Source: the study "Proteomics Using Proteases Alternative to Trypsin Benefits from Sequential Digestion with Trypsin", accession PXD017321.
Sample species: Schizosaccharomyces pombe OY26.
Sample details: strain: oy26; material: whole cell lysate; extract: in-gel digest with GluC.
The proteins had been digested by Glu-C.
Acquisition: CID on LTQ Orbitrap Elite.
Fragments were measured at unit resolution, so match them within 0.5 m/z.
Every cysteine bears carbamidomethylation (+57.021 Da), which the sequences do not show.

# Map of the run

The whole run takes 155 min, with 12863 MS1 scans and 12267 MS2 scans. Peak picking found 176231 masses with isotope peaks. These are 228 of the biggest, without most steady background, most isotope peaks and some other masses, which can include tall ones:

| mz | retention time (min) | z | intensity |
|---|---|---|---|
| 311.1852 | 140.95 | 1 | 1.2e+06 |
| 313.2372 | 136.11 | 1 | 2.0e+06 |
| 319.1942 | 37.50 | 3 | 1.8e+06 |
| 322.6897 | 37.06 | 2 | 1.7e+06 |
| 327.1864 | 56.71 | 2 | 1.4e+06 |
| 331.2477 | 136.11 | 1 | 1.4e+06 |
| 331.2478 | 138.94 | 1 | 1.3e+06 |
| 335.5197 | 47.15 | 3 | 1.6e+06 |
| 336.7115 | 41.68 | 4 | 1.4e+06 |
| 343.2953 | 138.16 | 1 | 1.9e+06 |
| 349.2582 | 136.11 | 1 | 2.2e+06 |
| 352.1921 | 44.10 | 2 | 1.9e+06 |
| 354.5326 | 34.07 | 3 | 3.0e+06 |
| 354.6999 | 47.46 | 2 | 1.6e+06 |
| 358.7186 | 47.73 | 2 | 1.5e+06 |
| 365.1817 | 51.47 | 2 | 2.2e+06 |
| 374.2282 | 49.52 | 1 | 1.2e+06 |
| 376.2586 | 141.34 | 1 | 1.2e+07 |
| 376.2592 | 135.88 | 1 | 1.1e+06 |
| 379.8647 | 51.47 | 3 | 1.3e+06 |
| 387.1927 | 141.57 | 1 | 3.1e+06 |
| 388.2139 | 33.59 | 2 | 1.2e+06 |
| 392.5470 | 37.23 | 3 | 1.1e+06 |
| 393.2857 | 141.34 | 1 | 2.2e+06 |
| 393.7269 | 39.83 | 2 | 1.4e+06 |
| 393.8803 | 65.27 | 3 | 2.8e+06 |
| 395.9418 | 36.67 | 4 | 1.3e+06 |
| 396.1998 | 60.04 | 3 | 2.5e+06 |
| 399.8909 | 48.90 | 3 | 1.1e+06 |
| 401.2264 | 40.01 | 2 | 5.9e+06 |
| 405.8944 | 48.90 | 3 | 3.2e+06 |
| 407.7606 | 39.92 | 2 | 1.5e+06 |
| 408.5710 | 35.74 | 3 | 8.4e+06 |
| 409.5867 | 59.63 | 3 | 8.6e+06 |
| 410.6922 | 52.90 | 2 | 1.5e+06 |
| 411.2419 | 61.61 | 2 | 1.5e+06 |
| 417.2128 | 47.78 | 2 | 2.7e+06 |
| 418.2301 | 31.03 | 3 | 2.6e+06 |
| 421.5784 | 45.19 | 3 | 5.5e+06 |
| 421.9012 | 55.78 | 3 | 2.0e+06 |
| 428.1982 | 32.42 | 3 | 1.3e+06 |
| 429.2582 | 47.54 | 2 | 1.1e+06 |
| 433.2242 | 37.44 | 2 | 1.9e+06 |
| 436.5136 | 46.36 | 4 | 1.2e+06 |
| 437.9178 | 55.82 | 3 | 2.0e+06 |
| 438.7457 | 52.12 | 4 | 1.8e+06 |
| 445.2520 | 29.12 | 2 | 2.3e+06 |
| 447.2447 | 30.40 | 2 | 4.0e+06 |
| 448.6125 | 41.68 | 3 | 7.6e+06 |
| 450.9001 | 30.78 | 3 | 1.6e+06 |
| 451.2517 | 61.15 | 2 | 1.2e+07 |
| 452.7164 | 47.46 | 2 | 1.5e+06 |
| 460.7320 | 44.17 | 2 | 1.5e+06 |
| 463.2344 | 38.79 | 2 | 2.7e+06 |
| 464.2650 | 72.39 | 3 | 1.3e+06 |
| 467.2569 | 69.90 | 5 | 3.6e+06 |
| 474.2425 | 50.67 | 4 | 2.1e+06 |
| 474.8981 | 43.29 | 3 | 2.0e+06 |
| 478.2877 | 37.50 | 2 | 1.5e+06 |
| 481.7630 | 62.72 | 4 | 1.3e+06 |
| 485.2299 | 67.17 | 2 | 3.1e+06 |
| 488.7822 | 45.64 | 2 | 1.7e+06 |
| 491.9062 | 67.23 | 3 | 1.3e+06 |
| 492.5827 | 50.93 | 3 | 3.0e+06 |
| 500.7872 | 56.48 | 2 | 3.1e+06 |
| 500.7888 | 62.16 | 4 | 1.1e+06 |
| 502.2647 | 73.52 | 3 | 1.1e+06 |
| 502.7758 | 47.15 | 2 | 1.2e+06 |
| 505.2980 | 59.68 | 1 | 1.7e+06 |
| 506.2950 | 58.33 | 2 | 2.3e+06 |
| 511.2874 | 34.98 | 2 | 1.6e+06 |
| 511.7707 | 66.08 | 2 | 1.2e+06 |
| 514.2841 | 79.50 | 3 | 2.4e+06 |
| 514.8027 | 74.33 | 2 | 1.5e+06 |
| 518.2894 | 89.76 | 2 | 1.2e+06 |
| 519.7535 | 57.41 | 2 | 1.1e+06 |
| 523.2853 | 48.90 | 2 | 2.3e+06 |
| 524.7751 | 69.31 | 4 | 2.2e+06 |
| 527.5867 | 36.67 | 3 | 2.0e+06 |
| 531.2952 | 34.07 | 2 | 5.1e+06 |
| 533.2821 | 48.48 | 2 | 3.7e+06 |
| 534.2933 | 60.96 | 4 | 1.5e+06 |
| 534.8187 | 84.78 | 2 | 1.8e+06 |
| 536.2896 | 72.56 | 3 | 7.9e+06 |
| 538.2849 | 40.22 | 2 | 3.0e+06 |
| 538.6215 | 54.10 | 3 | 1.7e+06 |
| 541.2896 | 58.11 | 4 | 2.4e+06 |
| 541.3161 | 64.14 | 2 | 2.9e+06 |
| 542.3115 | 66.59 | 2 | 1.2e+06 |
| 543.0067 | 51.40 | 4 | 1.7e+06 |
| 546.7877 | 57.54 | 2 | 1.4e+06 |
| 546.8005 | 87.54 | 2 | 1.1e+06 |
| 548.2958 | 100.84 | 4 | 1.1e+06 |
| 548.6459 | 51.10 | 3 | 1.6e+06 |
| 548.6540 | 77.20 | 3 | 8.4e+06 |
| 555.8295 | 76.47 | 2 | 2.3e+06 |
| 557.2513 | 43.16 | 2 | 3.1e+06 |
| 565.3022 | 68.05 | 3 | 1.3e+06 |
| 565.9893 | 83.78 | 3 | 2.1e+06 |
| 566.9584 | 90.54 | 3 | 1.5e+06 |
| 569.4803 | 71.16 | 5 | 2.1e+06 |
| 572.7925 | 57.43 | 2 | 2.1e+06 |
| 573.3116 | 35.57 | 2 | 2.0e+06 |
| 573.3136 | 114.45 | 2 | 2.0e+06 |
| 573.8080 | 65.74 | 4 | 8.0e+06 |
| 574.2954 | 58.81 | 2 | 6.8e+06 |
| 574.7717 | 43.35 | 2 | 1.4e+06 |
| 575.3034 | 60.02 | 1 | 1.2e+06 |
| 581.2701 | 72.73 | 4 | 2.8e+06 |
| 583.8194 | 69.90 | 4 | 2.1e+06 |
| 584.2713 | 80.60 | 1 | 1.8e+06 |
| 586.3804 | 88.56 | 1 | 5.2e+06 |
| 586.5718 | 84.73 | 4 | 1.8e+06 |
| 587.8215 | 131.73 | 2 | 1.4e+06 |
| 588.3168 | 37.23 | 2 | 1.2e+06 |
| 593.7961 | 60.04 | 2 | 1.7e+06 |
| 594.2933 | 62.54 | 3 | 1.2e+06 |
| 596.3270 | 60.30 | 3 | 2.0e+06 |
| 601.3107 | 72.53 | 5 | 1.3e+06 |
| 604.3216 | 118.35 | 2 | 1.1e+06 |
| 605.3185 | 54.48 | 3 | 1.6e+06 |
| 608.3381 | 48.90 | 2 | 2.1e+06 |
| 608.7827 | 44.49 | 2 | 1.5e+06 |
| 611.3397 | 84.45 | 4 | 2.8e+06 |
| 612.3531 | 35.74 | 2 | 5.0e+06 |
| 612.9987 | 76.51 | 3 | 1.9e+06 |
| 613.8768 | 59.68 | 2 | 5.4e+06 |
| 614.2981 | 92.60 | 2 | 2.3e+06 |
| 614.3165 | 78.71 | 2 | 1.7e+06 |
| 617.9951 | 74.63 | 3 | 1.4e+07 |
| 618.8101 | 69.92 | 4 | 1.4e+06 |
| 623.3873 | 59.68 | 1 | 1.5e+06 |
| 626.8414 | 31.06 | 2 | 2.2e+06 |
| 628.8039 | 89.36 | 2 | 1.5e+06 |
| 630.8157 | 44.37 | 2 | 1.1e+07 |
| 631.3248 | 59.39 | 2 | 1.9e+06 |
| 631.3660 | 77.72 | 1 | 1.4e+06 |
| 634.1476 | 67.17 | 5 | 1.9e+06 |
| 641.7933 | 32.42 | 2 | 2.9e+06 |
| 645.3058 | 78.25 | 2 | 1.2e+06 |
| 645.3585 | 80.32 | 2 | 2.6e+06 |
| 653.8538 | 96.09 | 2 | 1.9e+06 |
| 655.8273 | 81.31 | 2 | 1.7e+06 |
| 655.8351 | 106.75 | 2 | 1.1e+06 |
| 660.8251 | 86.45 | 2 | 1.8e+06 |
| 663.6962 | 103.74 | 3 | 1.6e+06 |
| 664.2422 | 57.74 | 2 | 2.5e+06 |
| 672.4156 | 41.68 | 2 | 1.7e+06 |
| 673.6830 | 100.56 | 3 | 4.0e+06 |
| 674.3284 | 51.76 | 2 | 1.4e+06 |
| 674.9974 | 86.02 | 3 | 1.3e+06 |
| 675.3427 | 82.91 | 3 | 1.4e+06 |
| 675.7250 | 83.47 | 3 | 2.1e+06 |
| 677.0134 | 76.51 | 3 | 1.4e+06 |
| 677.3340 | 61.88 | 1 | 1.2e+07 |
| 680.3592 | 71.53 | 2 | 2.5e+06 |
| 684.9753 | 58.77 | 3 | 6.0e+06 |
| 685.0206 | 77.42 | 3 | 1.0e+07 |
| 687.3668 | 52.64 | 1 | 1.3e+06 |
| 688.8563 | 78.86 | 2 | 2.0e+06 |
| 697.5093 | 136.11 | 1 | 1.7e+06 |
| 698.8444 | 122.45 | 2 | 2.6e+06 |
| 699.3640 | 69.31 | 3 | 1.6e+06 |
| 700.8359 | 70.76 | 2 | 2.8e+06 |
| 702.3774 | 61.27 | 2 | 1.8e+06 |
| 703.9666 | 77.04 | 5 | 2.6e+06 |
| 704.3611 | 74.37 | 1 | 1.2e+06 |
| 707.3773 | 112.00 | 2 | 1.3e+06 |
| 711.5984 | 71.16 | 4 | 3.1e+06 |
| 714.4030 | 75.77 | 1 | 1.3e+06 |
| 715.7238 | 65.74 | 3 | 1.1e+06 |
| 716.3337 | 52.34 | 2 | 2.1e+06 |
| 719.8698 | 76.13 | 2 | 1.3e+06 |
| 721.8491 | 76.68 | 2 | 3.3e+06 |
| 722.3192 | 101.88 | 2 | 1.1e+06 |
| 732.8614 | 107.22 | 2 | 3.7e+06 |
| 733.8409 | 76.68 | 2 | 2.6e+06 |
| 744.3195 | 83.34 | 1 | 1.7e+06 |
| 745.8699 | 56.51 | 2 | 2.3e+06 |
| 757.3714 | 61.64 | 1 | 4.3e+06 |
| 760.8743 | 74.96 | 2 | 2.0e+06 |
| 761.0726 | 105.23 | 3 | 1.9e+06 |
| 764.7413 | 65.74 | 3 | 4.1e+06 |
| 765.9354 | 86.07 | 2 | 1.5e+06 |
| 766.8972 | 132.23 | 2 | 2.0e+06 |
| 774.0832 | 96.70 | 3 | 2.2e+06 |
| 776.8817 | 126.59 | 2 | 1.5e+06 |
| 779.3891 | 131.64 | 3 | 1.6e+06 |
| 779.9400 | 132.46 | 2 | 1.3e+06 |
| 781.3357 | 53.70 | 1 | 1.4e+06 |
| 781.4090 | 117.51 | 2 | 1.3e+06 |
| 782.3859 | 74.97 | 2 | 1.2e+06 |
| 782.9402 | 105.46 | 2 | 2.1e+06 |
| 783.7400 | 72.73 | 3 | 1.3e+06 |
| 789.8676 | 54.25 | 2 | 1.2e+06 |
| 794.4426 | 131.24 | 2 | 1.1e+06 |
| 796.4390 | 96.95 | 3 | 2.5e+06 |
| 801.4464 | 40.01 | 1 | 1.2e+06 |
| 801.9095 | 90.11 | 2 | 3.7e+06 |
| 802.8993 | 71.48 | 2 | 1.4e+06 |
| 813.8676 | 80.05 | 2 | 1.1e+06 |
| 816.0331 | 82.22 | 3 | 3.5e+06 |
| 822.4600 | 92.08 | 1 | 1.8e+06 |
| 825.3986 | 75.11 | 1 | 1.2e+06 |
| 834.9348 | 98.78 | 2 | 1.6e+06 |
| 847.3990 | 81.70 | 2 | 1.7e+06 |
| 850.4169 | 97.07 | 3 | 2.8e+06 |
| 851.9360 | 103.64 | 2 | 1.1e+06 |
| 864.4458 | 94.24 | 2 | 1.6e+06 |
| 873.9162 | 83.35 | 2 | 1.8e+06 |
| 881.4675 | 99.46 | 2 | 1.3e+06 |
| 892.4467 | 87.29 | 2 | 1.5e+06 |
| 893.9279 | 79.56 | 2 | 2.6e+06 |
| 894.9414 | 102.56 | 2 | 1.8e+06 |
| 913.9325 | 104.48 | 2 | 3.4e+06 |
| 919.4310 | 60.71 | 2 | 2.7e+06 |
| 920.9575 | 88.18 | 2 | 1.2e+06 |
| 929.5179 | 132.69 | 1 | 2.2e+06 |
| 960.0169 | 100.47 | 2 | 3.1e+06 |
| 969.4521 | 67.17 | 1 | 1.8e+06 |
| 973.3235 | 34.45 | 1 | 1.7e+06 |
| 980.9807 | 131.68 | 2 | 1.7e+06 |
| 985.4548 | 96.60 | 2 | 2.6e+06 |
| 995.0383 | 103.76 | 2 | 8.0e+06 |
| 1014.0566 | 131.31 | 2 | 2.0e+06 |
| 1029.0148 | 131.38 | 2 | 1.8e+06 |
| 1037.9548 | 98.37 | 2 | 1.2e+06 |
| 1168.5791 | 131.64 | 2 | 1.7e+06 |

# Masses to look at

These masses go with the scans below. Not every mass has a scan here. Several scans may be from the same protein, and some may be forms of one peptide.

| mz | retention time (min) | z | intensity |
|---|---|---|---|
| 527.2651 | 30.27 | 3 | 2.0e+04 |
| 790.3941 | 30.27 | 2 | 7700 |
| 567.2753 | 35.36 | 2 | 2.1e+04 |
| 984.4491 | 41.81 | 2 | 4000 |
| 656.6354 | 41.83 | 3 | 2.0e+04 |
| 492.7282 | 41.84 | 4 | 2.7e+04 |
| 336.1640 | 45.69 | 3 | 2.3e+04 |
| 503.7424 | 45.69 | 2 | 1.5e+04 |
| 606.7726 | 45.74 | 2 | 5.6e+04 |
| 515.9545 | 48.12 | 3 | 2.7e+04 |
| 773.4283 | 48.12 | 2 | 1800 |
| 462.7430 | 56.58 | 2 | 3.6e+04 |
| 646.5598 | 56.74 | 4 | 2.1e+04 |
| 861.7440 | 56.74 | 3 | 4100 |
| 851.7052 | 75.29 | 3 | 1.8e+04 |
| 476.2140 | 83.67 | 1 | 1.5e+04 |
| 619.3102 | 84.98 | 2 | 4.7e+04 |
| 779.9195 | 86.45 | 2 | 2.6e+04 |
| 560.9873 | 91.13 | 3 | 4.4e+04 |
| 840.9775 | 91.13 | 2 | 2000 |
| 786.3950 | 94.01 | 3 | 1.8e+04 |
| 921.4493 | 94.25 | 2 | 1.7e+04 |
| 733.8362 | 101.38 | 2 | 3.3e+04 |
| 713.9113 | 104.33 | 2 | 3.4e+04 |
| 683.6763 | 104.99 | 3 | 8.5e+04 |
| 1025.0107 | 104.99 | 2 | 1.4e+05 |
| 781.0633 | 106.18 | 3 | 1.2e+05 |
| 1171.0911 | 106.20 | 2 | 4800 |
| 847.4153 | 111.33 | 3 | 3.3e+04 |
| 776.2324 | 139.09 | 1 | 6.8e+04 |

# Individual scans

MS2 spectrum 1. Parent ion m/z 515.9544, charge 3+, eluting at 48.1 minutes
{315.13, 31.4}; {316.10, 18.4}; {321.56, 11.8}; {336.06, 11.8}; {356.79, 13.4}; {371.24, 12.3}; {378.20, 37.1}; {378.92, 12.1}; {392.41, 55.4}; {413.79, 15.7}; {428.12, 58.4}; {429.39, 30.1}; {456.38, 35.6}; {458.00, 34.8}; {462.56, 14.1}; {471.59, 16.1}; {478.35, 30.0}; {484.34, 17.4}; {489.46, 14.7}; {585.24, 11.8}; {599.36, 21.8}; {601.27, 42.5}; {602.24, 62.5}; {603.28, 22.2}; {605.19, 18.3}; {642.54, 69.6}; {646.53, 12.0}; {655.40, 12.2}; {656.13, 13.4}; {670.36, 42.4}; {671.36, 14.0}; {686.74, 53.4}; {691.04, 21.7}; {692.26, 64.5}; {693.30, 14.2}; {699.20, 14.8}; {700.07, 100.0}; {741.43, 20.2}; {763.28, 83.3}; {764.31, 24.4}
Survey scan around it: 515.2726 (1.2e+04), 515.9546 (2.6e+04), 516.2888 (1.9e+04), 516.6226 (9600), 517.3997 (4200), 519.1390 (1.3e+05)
Peak identities: 392.41 b8++, 428.12 b9++, 471.59 b10++, 599.36 b6, 605.19 y5, 642.54 b13++, 670.36 b7, 671.36 b7 M+1, 692.26 y6, 693.30 y6 M+1, 700.07 b14++, 763.28 y7, 764.31 y7 M+1
Top hit: KKTGLAAIASKDVDE
Certainty: almost certain, 99%

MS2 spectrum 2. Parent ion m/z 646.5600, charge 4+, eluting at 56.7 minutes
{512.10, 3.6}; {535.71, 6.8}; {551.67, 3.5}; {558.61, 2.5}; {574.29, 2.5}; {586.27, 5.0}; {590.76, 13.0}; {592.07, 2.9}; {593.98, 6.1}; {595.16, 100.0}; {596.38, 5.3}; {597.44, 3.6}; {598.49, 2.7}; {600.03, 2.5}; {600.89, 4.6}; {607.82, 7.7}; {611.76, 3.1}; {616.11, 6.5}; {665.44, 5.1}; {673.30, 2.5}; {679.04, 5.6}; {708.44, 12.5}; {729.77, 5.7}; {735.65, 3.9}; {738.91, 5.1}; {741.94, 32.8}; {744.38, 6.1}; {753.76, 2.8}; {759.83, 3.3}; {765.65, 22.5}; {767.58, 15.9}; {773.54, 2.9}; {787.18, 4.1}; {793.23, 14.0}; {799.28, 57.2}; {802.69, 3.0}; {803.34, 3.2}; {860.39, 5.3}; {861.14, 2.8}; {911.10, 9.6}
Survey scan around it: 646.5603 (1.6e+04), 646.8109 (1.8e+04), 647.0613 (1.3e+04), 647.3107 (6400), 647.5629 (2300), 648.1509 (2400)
Peak identities: 708.44 y21+++, 741.94 y22+++ or b23+++, 765.65 y23+++, 767.58 y15++, 799.28 y24+++, 911.10 y18++
Top hit: STTATSTLTDAGFGDKSSTAGKHNVE
Certainty: highly likely, 90%

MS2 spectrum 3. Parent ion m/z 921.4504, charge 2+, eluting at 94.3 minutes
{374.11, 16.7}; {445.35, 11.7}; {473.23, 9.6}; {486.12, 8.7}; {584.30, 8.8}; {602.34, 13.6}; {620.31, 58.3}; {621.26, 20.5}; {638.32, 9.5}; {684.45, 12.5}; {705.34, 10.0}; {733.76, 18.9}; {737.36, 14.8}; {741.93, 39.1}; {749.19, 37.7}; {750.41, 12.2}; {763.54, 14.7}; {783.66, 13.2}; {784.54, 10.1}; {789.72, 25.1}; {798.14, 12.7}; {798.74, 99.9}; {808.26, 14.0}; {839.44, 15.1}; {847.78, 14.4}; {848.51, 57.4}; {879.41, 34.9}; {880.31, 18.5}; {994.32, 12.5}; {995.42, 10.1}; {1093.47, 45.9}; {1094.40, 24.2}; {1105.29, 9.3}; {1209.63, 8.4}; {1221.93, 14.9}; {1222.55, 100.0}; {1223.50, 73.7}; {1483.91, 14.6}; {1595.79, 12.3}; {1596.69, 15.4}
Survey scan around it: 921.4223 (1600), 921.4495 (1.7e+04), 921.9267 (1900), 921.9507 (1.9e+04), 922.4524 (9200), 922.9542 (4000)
Peak identities: none
Top hit: not identified

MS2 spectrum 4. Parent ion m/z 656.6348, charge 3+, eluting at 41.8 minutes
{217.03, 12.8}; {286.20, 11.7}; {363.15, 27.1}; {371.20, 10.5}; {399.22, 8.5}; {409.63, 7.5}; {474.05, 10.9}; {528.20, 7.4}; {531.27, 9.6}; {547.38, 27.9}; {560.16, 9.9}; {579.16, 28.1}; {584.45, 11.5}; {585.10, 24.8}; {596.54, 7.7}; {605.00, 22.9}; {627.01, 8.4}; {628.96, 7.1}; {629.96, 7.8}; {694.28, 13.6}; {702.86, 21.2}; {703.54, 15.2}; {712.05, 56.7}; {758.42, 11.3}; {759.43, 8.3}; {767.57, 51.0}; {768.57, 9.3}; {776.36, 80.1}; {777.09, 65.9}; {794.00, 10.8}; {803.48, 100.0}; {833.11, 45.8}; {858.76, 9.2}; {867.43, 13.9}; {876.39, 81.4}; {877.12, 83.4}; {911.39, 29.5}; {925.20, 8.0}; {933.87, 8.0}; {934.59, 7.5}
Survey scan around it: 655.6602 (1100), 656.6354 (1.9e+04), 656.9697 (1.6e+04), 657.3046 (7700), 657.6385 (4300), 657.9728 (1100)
Peak identities: 217.03 b2, 286.20 b3-H2O, 363.15 y3, 399.22 b4-H2O, 528.20 b5-H2O, 547.38 y9++, 579.16 y5, 596.54 y10-NH3++, 605.00 y10++, 702.86 y12-H2O++, 712.05 y12++, 776.36 y13++, 803.48 b14++, 833.11 y14++, 867.43 y15-H2O++, 876.39 y15++, 911.39 b16++, 933.87 y16++
Top hit: TDSIEVDDKEEKTDSKE
Certainty: almost certain, 99%

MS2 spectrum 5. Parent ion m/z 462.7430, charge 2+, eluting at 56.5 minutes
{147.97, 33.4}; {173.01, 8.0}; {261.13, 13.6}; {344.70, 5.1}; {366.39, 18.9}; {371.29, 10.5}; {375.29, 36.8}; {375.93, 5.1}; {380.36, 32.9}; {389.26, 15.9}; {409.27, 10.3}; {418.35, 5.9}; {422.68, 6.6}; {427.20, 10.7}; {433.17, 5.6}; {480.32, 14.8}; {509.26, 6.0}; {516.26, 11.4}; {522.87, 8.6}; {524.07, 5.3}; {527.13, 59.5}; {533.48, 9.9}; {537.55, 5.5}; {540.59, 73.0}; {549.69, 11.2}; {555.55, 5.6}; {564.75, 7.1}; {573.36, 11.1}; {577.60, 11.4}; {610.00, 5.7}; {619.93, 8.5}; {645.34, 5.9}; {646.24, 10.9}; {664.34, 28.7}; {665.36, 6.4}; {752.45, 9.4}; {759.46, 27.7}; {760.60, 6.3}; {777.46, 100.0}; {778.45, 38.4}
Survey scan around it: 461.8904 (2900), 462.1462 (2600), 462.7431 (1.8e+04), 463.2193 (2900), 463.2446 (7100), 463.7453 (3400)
Peak identities: 147.97 y1, 173.01 b2, 261.13 y2, 389.26 b8++, 409.27 b4, 418.35 y8-H2O++, 427.20 y4-H2O or y8++, 480.32 b5, 516.26 y5, 664.34 b7, 665.36 b7 M+1, 752.45 y7, 759.46 b8-H2O, 760.60 b8-H2O M+1, 777.46 b8, 778.45 b8 M+1
Top hit: ATVHAPSLE
Certainty: almost certain, 99%

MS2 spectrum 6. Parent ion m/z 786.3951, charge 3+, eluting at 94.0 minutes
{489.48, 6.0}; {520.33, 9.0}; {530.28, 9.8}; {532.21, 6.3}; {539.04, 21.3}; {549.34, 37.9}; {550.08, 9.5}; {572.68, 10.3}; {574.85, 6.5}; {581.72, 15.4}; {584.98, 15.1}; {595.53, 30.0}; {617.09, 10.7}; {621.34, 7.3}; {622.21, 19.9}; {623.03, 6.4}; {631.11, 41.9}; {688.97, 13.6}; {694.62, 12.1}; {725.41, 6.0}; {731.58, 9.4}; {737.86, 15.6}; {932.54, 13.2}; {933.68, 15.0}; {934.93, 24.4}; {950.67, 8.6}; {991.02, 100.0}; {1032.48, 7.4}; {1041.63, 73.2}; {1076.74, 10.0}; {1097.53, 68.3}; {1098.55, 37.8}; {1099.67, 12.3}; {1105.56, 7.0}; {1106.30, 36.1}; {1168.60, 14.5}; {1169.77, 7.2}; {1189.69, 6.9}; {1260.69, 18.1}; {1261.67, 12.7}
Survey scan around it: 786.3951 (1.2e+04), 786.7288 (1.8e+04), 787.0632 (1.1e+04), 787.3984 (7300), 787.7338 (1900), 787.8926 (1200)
Peak identities: 539.04 b10++, 549.34 y9++, 584.98 y10++, 595.53 b11++, 631.11 b12++, 694.62 b19+++, 725.41 y6, 1076.74 b10, 1097.53 y9, 1098.55 y9 M+1, 1105.56 b20++, 1168.60 y10, 1169.77 y10 M+1, 1189.69 b11, 1260.69 b12, 1261.67 b12 M+1
Top hit: SFVNKDVSQALAPFKSM(+15.99)ITEE
Certainty: highly likely, 90%

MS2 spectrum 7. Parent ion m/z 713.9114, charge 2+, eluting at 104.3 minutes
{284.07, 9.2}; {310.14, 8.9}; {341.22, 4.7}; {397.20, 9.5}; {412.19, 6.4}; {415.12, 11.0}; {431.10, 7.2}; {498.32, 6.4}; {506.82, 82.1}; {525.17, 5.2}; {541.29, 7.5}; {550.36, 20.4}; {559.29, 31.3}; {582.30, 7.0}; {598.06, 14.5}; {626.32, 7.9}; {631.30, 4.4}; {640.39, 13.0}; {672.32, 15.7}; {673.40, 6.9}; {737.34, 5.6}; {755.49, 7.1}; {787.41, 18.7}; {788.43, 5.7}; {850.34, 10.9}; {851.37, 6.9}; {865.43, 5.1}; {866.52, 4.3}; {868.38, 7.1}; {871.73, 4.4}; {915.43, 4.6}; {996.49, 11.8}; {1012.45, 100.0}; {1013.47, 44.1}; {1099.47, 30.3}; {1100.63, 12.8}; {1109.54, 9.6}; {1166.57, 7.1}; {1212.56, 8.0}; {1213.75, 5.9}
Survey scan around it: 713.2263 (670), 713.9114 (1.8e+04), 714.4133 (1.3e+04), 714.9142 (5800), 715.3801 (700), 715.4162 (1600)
Peak identities: none
Top hit: no peptide assigned

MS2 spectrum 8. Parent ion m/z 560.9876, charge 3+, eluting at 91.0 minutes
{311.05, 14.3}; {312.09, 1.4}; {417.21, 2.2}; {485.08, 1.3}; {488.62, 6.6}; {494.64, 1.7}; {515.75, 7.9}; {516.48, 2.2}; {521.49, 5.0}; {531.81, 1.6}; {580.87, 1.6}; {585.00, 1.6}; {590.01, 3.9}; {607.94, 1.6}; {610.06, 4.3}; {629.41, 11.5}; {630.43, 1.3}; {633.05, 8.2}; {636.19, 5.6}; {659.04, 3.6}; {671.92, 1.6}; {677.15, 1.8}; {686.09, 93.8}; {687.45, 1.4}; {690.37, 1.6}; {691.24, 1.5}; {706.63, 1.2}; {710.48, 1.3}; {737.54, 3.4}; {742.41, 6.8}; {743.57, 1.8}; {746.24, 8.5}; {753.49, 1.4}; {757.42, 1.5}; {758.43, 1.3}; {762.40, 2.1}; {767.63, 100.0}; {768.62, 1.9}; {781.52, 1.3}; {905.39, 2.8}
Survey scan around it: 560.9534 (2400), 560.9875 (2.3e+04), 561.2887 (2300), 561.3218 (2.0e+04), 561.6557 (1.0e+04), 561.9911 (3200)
Peak identities: 311.05 y2, 417.21 b3, 516.48 b4, 629.41 b5, 630.43 b5 M+1, 633.05 y12++, 686.09 b13++, 767.63 b14++
Top hit: IFRVLKPGGVFGVYE
Certainty: almost certain, 99%

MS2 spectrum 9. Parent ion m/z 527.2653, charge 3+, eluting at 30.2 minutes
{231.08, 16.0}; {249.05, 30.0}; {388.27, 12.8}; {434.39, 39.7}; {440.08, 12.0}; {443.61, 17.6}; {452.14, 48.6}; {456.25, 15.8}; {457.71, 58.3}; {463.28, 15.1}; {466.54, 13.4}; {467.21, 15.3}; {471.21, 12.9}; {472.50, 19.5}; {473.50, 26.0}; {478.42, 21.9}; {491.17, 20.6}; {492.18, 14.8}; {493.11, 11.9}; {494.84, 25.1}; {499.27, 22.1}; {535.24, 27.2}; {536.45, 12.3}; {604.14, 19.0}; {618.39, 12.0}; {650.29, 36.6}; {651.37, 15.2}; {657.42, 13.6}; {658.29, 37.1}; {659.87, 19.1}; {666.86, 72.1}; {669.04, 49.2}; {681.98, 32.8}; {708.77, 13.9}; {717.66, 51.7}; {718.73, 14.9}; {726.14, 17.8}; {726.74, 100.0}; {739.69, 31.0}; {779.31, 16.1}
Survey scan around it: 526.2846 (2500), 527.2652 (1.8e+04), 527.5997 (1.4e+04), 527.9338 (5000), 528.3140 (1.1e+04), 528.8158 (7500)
Peak identities: 231.08 y2-H2O, 249.05 y2, 434.39 y4, 456.25 b4-NH3, 535.24 y5, 618.39 y11++, 650.29 y6, 651.37 y6 M+1, 657.42 b12-H2O++, 669.04 y12++, 726.74 y13++, 779.31 y7
Top hit: KDTKITNEDTGKTE
Certainty: almost certain, 99%

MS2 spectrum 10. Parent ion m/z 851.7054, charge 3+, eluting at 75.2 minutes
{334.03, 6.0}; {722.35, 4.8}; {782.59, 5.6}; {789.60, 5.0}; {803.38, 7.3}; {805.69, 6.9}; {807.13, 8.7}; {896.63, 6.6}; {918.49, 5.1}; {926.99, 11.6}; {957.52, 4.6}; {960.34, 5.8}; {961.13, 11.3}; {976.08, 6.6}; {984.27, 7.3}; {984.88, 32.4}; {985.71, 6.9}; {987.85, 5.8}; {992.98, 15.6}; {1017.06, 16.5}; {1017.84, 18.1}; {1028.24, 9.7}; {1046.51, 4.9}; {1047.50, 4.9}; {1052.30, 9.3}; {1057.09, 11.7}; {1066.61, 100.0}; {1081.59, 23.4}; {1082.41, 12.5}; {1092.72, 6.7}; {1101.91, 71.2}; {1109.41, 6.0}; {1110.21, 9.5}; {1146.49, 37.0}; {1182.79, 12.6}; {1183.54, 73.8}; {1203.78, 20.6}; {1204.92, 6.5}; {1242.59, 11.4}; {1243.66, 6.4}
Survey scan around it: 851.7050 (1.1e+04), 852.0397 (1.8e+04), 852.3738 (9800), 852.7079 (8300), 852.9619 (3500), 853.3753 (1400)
Peak identities: 334.03 b3-H2O, 805.69 y13++, 896.63 b16++, 918.49 y7, 926.99 y16++, 960.34 b17++, 984.88 y17++, 1017.06 b18++, 1046.51 y8, 1057.09 y18-H2O++, 1081.59 b19++ or b10, 1101.91 y19++, 1146.49 b20++, 1182.79 y20++, 1203.78 b21++, 1242.59 y10, 1243.66 y10 M+1
Top hit: TSYAYDTAAHDDPVQRQLEEDE
Certainty: almost certain, 99%

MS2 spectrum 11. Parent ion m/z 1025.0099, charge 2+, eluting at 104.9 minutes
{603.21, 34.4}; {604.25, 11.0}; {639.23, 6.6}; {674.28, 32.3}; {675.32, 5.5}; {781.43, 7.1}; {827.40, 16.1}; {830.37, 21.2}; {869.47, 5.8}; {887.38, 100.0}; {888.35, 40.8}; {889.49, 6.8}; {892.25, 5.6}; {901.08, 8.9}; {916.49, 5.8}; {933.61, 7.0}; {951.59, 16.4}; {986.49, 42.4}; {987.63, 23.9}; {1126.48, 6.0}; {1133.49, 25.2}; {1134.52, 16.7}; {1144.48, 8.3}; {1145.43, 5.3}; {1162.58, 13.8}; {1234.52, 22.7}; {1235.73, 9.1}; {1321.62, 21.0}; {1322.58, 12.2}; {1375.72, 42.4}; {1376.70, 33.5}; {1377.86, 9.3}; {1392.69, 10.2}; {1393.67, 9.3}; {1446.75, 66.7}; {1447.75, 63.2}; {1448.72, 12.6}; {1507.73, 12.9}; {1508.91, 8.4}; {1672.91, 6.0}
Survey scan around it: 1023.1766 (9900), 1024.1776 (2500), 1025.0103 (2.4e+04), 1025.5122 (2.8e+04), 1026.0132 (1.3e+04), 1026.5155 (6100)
Peak identities: 603.21 y5, 604.25 y5 M+1, 639.23 b6-H2O, 674.28 y6, 675.32 y6 M+1, 830.37 y7, 869.47 y8-H2O, 887.38 y8, 888.35 y8 M+1, 901.08 b17++, 916.49 b9, 951.59 b18++, 986.49 y9, 987.63 y9 M+1, 1133.49 y10, 1134.52 y10 M+1, 1144.48 b11-H2O, 1145.43 b11-H2O M+1, 1162.58 b11, 1234.52 y11, 1321.62 y12, 1322.58 y12 M+1, 1375.72 b13, 1376.70 b13 M+1, 1392.69 y13, 1393.67 y13 M+1, 1446.75 b14, 1447.75 b14 M+1, 1507.73 y14, 1508.91 y14 M+1, 1672.91 b16
Top hit: LDSLLDASTFVGRAPEQTE
Certainty: almost certain, 99%

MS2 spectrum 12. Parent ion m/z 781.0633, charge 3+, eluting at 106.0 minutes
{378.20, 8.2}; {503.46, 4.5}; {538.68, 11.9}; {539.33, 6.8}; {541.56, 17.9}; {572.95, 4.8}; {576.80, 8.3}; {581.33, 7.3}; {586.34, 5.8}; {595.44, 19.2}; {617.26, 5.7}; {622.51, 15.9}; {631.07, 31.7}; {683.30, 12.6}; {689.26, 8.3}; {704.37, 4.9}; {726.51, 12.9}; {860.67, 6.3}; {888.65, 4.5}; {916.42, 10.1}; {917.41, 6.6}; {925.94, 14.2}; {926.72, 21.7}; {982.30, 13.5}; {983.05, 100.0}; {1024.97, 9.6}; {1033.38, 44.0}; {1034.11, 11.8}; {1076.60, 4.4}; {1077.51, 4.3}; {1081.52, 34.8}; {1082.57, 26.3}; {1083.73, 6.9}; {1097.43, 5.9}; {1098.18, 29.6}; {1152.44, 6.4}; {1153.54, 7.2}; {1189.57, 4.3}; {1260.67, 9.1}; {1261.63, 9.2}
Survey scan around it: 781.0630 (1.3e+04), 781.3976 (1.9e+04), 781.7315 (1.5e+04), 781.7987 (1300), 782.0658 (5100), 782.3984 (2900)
Against scan 6, the neutral mass is about 16.00 Da lighter. Shared peaks include that scan's b10, b10++, b11, b11++, b12 and b12++. Moved by the same mass, divided by the ion's charge: that scan's b19+++ to 689.26, y9 to 1081.52, y9++ to 541.56, y10++ to 576.80.
Peak identities: 378.20 y3, 503.46 b9++, 538.68 b10++, 541.56 y9++, 576.80 y10++, 586.34 b11-H2O++, 595.44 b11++, 631.07 b12++, 689.26 b19+++, 860.67 b16++, 925.94 b17++, 1033.38 b19++, 1076.60 b10, 1081.52 y9, 1082.57 y9 M+1, 1189.57 b11, 1260.67 b12
Top hit: SFVNKDVSQALAPFKSMITEE
Certainty: almost certain, 99%

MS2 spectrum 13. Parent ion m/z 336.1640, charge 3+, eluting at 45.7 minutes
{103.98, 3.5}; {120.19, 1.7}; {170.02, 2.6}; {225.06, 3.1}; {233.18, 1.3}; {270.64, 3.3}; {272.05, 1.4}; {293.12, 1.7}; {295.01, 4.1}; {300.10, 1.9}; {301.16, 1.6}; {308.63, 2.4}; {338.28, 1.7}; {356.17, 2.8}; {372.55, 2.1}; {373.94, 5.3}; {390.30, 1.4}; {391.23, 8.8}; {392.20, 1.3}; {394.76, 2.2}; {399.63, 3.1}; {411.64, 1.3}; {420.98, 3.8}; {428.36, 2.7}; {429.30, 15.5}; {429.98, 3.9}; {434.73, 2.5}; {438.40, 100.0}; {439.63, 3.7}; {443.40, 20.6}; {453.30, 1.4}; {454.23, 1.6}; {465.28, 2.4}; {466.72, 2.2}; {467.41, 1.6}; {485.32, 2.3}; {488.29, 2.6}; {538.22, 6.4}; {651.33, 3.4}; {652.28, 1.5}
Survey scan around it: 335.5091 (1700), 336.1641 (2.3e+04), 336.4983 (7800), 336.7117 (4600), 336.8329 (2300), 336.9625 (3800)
Peak identities: 308.63 b5++, 356.17 b3, 391.23 y3, 392.20 y3 M+1, 394.76 y6++, 429.30 y7-H2O++, 438.40 y7++, 538.22 y4, 651.33 y5, 652.28 y5 M+1
Top hit: MSHLFSRE
Certainty: almost certain, 99%

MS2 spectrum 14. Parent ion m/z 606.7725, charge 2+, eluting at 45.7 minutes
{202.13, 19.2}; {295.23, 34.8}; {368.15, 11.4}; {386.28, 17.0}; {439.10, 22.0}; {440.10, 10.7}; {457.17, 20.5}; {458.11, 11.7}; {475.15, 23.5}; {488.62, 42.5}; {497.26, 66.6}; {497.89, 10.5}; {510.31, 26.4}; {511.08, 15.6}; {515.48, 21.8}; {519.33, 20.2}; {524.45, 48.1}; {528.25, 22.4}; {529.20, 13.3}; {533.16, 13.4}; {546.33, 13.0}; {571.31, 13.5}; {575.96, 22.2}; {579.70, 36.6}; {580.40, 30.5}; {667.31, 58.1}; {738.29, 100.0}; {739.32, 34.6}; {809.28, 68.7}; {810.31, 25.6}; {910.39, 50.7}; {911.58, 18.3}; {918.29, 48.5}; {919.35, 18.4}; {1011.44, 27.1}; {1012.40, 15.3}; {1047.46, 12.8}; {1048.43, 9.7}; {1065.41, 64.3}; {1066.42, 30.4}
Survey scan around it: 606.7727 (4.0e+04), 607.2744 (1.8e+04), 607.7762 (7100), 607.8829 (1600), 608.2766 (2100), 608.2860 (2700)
Peak identities: none
Top hit: not identified

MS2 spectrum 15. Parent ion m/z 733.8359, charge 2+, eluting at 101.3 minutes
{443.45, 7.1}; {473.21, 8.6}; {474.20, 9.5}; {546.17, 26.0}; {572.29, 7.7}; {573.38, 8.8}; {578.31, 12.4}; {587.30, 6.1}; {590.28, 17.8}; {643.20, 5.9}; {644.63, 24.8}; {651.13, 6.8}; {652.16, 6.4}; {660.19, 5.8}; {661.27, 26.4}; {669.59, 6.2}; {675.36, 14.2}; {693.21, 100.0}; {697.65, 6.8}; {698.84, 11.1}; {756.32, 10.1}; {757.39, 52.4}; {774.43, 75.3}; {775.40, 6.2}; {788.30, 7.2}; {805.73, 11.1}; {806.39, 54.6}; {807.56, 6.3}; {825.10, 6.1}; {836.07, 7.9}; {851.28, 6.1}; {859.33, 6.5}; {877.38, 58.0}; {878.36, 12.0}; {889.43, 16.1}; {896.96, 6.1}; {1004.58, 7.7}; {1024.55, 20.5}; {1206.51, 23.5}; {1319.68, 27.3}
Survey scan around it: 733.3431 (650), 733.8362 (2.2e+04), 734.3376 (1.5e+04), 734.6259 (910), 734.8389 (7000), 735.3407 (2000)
Peak identities: 572.29 b6-H2O, 573.38 b6-NH3, 578.31 y5, 590.28 b6, 643.20 b7-H2O, 661.27 b7, 693.21 y6, 756.32 b8-H2O, 757.39 b8-NH3, 774.43 b8, 775.40 b8 M+1, 788.30 y7-H2O, 806.39 y7, 807.56 y7 M+1, 859.33 y8-H2O, 877.38 y8, 878.36 y8 M+1, 889.43 b9, 1004.58 b10, 1024.55 y9, 1206.51 b12, 1319.68 b13
Top hit: VANSAFALDDSDLE
Certainty: almost certain, 99%

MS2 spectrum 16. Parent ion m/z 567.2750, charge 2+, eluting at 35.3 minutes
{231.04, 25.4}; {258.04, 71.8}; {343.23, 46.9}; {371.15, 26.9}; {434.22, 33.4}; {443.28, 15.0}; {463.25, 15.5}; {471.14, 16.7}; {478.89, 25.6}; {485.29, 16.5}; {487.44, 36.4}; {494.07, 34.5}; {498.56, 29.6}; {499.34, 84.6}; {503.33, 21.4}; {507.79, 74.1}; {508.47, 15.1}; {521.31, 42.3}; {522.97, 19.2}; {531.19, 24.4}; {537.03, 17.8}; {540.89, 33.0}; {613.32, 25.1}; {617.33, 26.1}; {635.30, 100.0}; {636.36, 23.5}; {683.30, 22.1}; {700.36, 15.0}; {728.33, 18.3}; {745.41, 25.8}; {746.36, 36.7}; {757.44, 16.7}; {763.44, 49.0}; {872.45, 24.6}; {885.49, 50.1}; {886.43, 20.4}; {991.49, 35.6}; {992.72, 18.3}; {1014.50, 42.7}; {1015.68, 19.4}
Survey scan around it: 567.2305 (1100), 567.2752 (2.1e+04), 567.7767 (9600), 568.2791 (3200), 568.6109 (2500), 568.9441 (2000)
Peak identities: 231.04 y2-H2O, 258.04 b3, 343.23 a4, 371.15 b4, 434.22 y4, 443.28 b9++, 499.34 b5, 503.33 y5-H2O, 507.79 b10++, 521.31 y5, 522.97 y10-H2O++, 613.32 b6, 617.33 y6-H2O, 635.30 y6, 636.36 y6 M+1, 683.30 b7-NH3, 700.36 b7, 745.41 y7-H2O, 757.44 b8, 763.44 y7, 885.49 b9, 886.43 b9 M+1, 991.49 y9, 1014.50 b10, 1015.68 b10 M+1
Top hit: AADLQNSGKET
Certainty: almost certain, 99%

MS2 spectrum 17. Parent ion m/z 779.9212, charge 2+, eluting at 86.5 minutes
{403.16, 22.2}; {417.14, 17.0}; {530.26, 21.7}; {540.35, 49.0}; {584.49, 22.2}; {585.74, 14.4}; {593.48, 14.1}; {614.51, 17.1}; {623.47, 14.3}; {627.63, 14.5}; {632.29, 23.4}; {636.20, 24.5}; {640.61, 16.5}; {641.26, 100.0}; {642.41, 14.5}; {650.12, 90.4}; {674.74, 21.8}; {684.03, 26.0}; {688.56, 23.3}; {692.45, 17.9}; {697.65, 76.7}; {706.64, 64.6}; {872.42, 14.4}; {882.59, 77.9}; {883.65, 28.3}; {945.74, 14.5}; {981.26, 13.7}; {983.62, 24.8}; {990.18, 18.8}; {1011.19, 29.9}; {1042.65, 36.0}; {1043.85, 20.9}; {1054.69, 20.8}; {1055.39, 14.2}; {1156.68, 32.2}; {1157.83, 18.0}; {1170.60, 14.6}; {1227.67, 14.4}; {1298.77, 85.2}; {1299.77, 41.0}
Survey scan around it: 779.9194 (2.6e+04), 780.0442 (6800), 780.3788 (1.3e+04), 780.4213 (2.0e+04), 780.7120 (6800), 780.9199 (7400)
Peak identities: 540.35 b5, 614.51 b11++, 623.47 b6-H2O, 650.12 b12++, 706.64 b13++, 882.59 b8, 883.65 b8 M+1, 983.62 b9, 1227.67 b11, 1298.77 b12, 1299.77 b12 M+1
Top hit: KQLGLTQITDEAIE
Certainty: almost certain, 99%

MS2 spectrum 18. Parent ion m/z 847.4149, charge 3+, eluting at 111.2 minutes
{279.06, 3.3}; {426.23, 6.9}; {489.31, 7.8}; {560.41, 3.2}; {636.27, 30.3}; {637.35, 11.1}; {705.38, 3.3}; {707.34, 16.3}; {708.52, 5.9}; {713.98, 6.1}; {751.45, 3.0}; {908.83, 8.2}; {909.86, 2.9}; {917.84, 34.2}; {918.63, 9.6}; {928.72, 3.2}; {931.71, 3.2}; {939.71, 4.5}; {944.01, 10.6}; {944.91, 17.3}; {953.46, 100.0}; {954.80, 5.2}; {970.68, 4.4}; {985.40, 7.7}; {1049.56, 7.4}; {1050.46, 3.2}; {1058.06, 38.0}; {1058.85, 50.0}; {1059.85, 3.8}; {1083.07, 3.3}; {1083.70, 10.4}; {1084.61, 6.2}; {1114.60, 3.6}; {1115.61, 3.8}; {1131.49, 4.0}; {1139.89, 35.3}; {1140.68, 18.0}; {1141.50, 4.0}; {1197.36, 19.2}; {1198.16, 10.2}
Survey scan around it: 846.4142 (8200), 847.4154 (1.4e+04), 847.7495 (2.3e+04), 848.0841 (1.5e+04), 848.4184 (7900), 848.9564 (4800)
Peak identities: 426.23 y3, 636.27 y5, 637.35 y5 M+1, 707.34 y6, 708.52 y6 M+1, 713.98 b13++, 917.84 b16++, 928.72 y15++, 944.01 b17-H2O++, 953.46 b17++ or b9-NH3, 970.68 b9, 1058.06 b19++, 1083.70 b10, 1084.61 b10 M+1, 1114.60 y9, 1139.89 b20++, 1197.36 b21++
Top hit: GGDNDLIERIKNTPYFAPIYDE
Certainty: highly likely, 90%

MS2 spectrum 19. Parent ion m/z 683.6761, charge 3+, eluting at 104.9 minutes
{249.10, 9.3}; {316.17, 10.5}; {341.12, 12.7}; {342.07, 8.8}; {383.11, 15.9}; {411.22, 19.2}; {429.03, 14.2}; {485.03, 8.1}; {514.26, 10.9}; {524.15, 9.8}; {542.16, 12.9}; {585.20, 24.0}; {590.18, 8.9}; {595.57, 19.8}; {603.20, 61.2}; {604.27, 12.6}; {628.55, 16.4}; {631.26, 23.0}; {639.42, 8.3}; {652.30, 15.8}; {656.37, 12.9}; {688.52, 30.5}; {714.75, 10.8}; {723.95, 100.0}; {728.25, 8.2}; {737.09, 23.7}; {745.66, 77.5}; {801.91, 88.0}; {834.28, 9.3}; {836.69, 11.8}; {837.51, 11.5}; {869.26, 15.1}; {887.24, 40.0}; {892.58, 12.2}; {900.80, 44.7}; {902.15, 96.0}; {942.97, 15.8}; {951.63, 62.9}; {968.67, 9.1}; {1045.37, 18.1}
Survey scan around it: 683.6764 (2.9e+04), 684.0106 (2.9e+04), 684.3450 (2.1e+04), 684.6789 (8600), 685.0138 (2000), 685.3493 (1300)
The same neutral mass as scan 11, in a different charge state and at about the same time. Shared peaks include scan 11's b17++, b18++, y5 and y8.
Peak identities: 249.10 y2, 316.17 b3, 411.22 b4-H2O, 429.03 b4, 524.15 b5-H2O, 542.16 b5, 585.20 y5-H2O, 603.20 y5, 604.27 y5 M+1, 652.30 y12-H2O++, 688.52 b13++, 714.75 b14-H2O++, 723.95 b14++, 728.25 b7, 801.91 y15-H2O++, 836.69 b16++, 869.26 y8-H2O, 887.24 y8, 900.80 b17++, 951.63 b18++, 968.67 y18++, 1045.37 b10-H2O
Top hit: LDSLLDASTFVGRAPEQTE
Certainty: almost certain, 99%

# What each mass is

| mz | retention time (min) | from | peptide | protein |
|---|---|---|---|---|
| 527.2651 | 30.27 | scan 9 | KDTKITNEDTGKTE | SPBC16E9.02c |
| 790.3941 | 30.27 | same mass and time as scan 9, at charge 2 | KDTKITNEDTGKTE | SPBC16E9.02c |
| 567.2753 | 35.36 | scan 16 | AADLQNSGKET | SPBC16E9.02c |
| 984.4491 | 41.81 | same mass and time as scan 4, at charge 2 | TDSIEVDDKEEKTDSKE | SPBC16E9.02c |
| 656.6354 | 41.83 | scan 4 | TDSIEVDDKEEKTDSKE | SPBC16E9.02c |
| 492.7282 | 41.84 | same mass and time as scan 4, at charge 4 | TDSIEVDDKEEKTDSKE | SPBC16E9.02c |
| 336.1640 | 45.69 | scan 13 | MSHLFSRE | ade8 |
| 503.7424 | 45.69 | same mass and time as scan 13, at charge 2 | MSHLFSRE | ade8 |
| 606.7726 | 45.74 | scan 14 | unknown | - |
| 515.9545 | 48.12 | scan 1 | KKTGLAAIASKDVDE | erg6 |
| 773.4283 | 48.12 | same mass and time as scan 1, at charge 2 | KKTGLAAIASKDVDE | erg6 |
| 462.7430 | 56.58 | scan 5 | ATVHAPSLE | erg6 |
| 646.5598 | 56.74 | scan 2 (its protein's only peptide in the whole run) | STTATSTLTDAGFGDKSSTAGKHNVE | SPBC337.03 (rests on one peptide) |
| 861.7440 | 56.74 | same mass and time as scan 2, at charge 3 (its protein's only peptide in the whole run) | STTATSTLTDAGFGDKSSTAGKHNVE | SPBC337.03 (rests on one peptide) |
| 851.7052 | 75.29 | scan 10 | TSYAYDTAAHDDPVQRQLEEDE | SPBC16E9.02c |
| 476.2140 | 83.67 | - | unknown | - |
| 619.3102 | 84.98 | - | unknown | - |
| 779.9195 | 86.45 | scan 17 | KQLGLTQITDEAIE | ade8 |
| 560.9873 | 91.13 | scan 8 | IFRVLKPGGVFGVYE | erg6 |
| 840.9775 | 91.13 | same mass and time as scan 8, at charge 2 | IFRVLKPGGVFGVYE | erg6 |
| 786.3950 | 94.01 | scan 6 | SFVNKDVSQALAPFKSM(+15.99)ITEE | ade8 |
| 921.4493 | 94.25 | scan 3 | unknown | - |
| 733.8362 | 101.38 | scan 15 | VANSAFALDDSDLE | SPBC16E9.02c |
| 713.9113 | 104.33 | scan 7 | unknown | - |
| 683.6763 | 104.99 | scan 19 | LDSLLDASTFVGRAPEQTE | ade8 |
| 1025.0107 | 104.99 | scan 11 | LDSLLDASTFVGRAPEQTE | ade8 |
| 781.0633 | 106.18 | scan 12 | SFVNKDVSQALAPFKSMITEE | ade8 |
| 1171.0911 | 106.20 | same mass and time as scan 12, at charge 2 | SFVNKDVSQALAPFKSMITEE | ade8 |
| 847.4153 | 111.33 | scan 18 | GGDNDLIERIKNTPYFAPIYDE | ade8 |
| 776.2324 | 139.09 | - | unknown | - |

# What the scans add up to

- Scans 1, 5 and 8: 3 peptides of Sterol 24-C-methyltransferase erg6 (erg6, O14321). These scans cover residues 26-40, 201-209 and 215-229 of its 378 residues.
- Scans 4, 9, 10, 15 and 16: 5 peptides of CUE domain-containing protein 5 (SPBC16E9.02c, O14319). These scans cover residues 72-93, 293-306, 442-455, 499-515 and 559-569 of its 569 residues.
- Scans 6, 11, 12, 13, 17, 18 and 19: 5 peptides of Adenylosuccinate lyase (ade8, O60105). These scans cover residues 20-27, 45-58 and 415-476 of its 482 residues.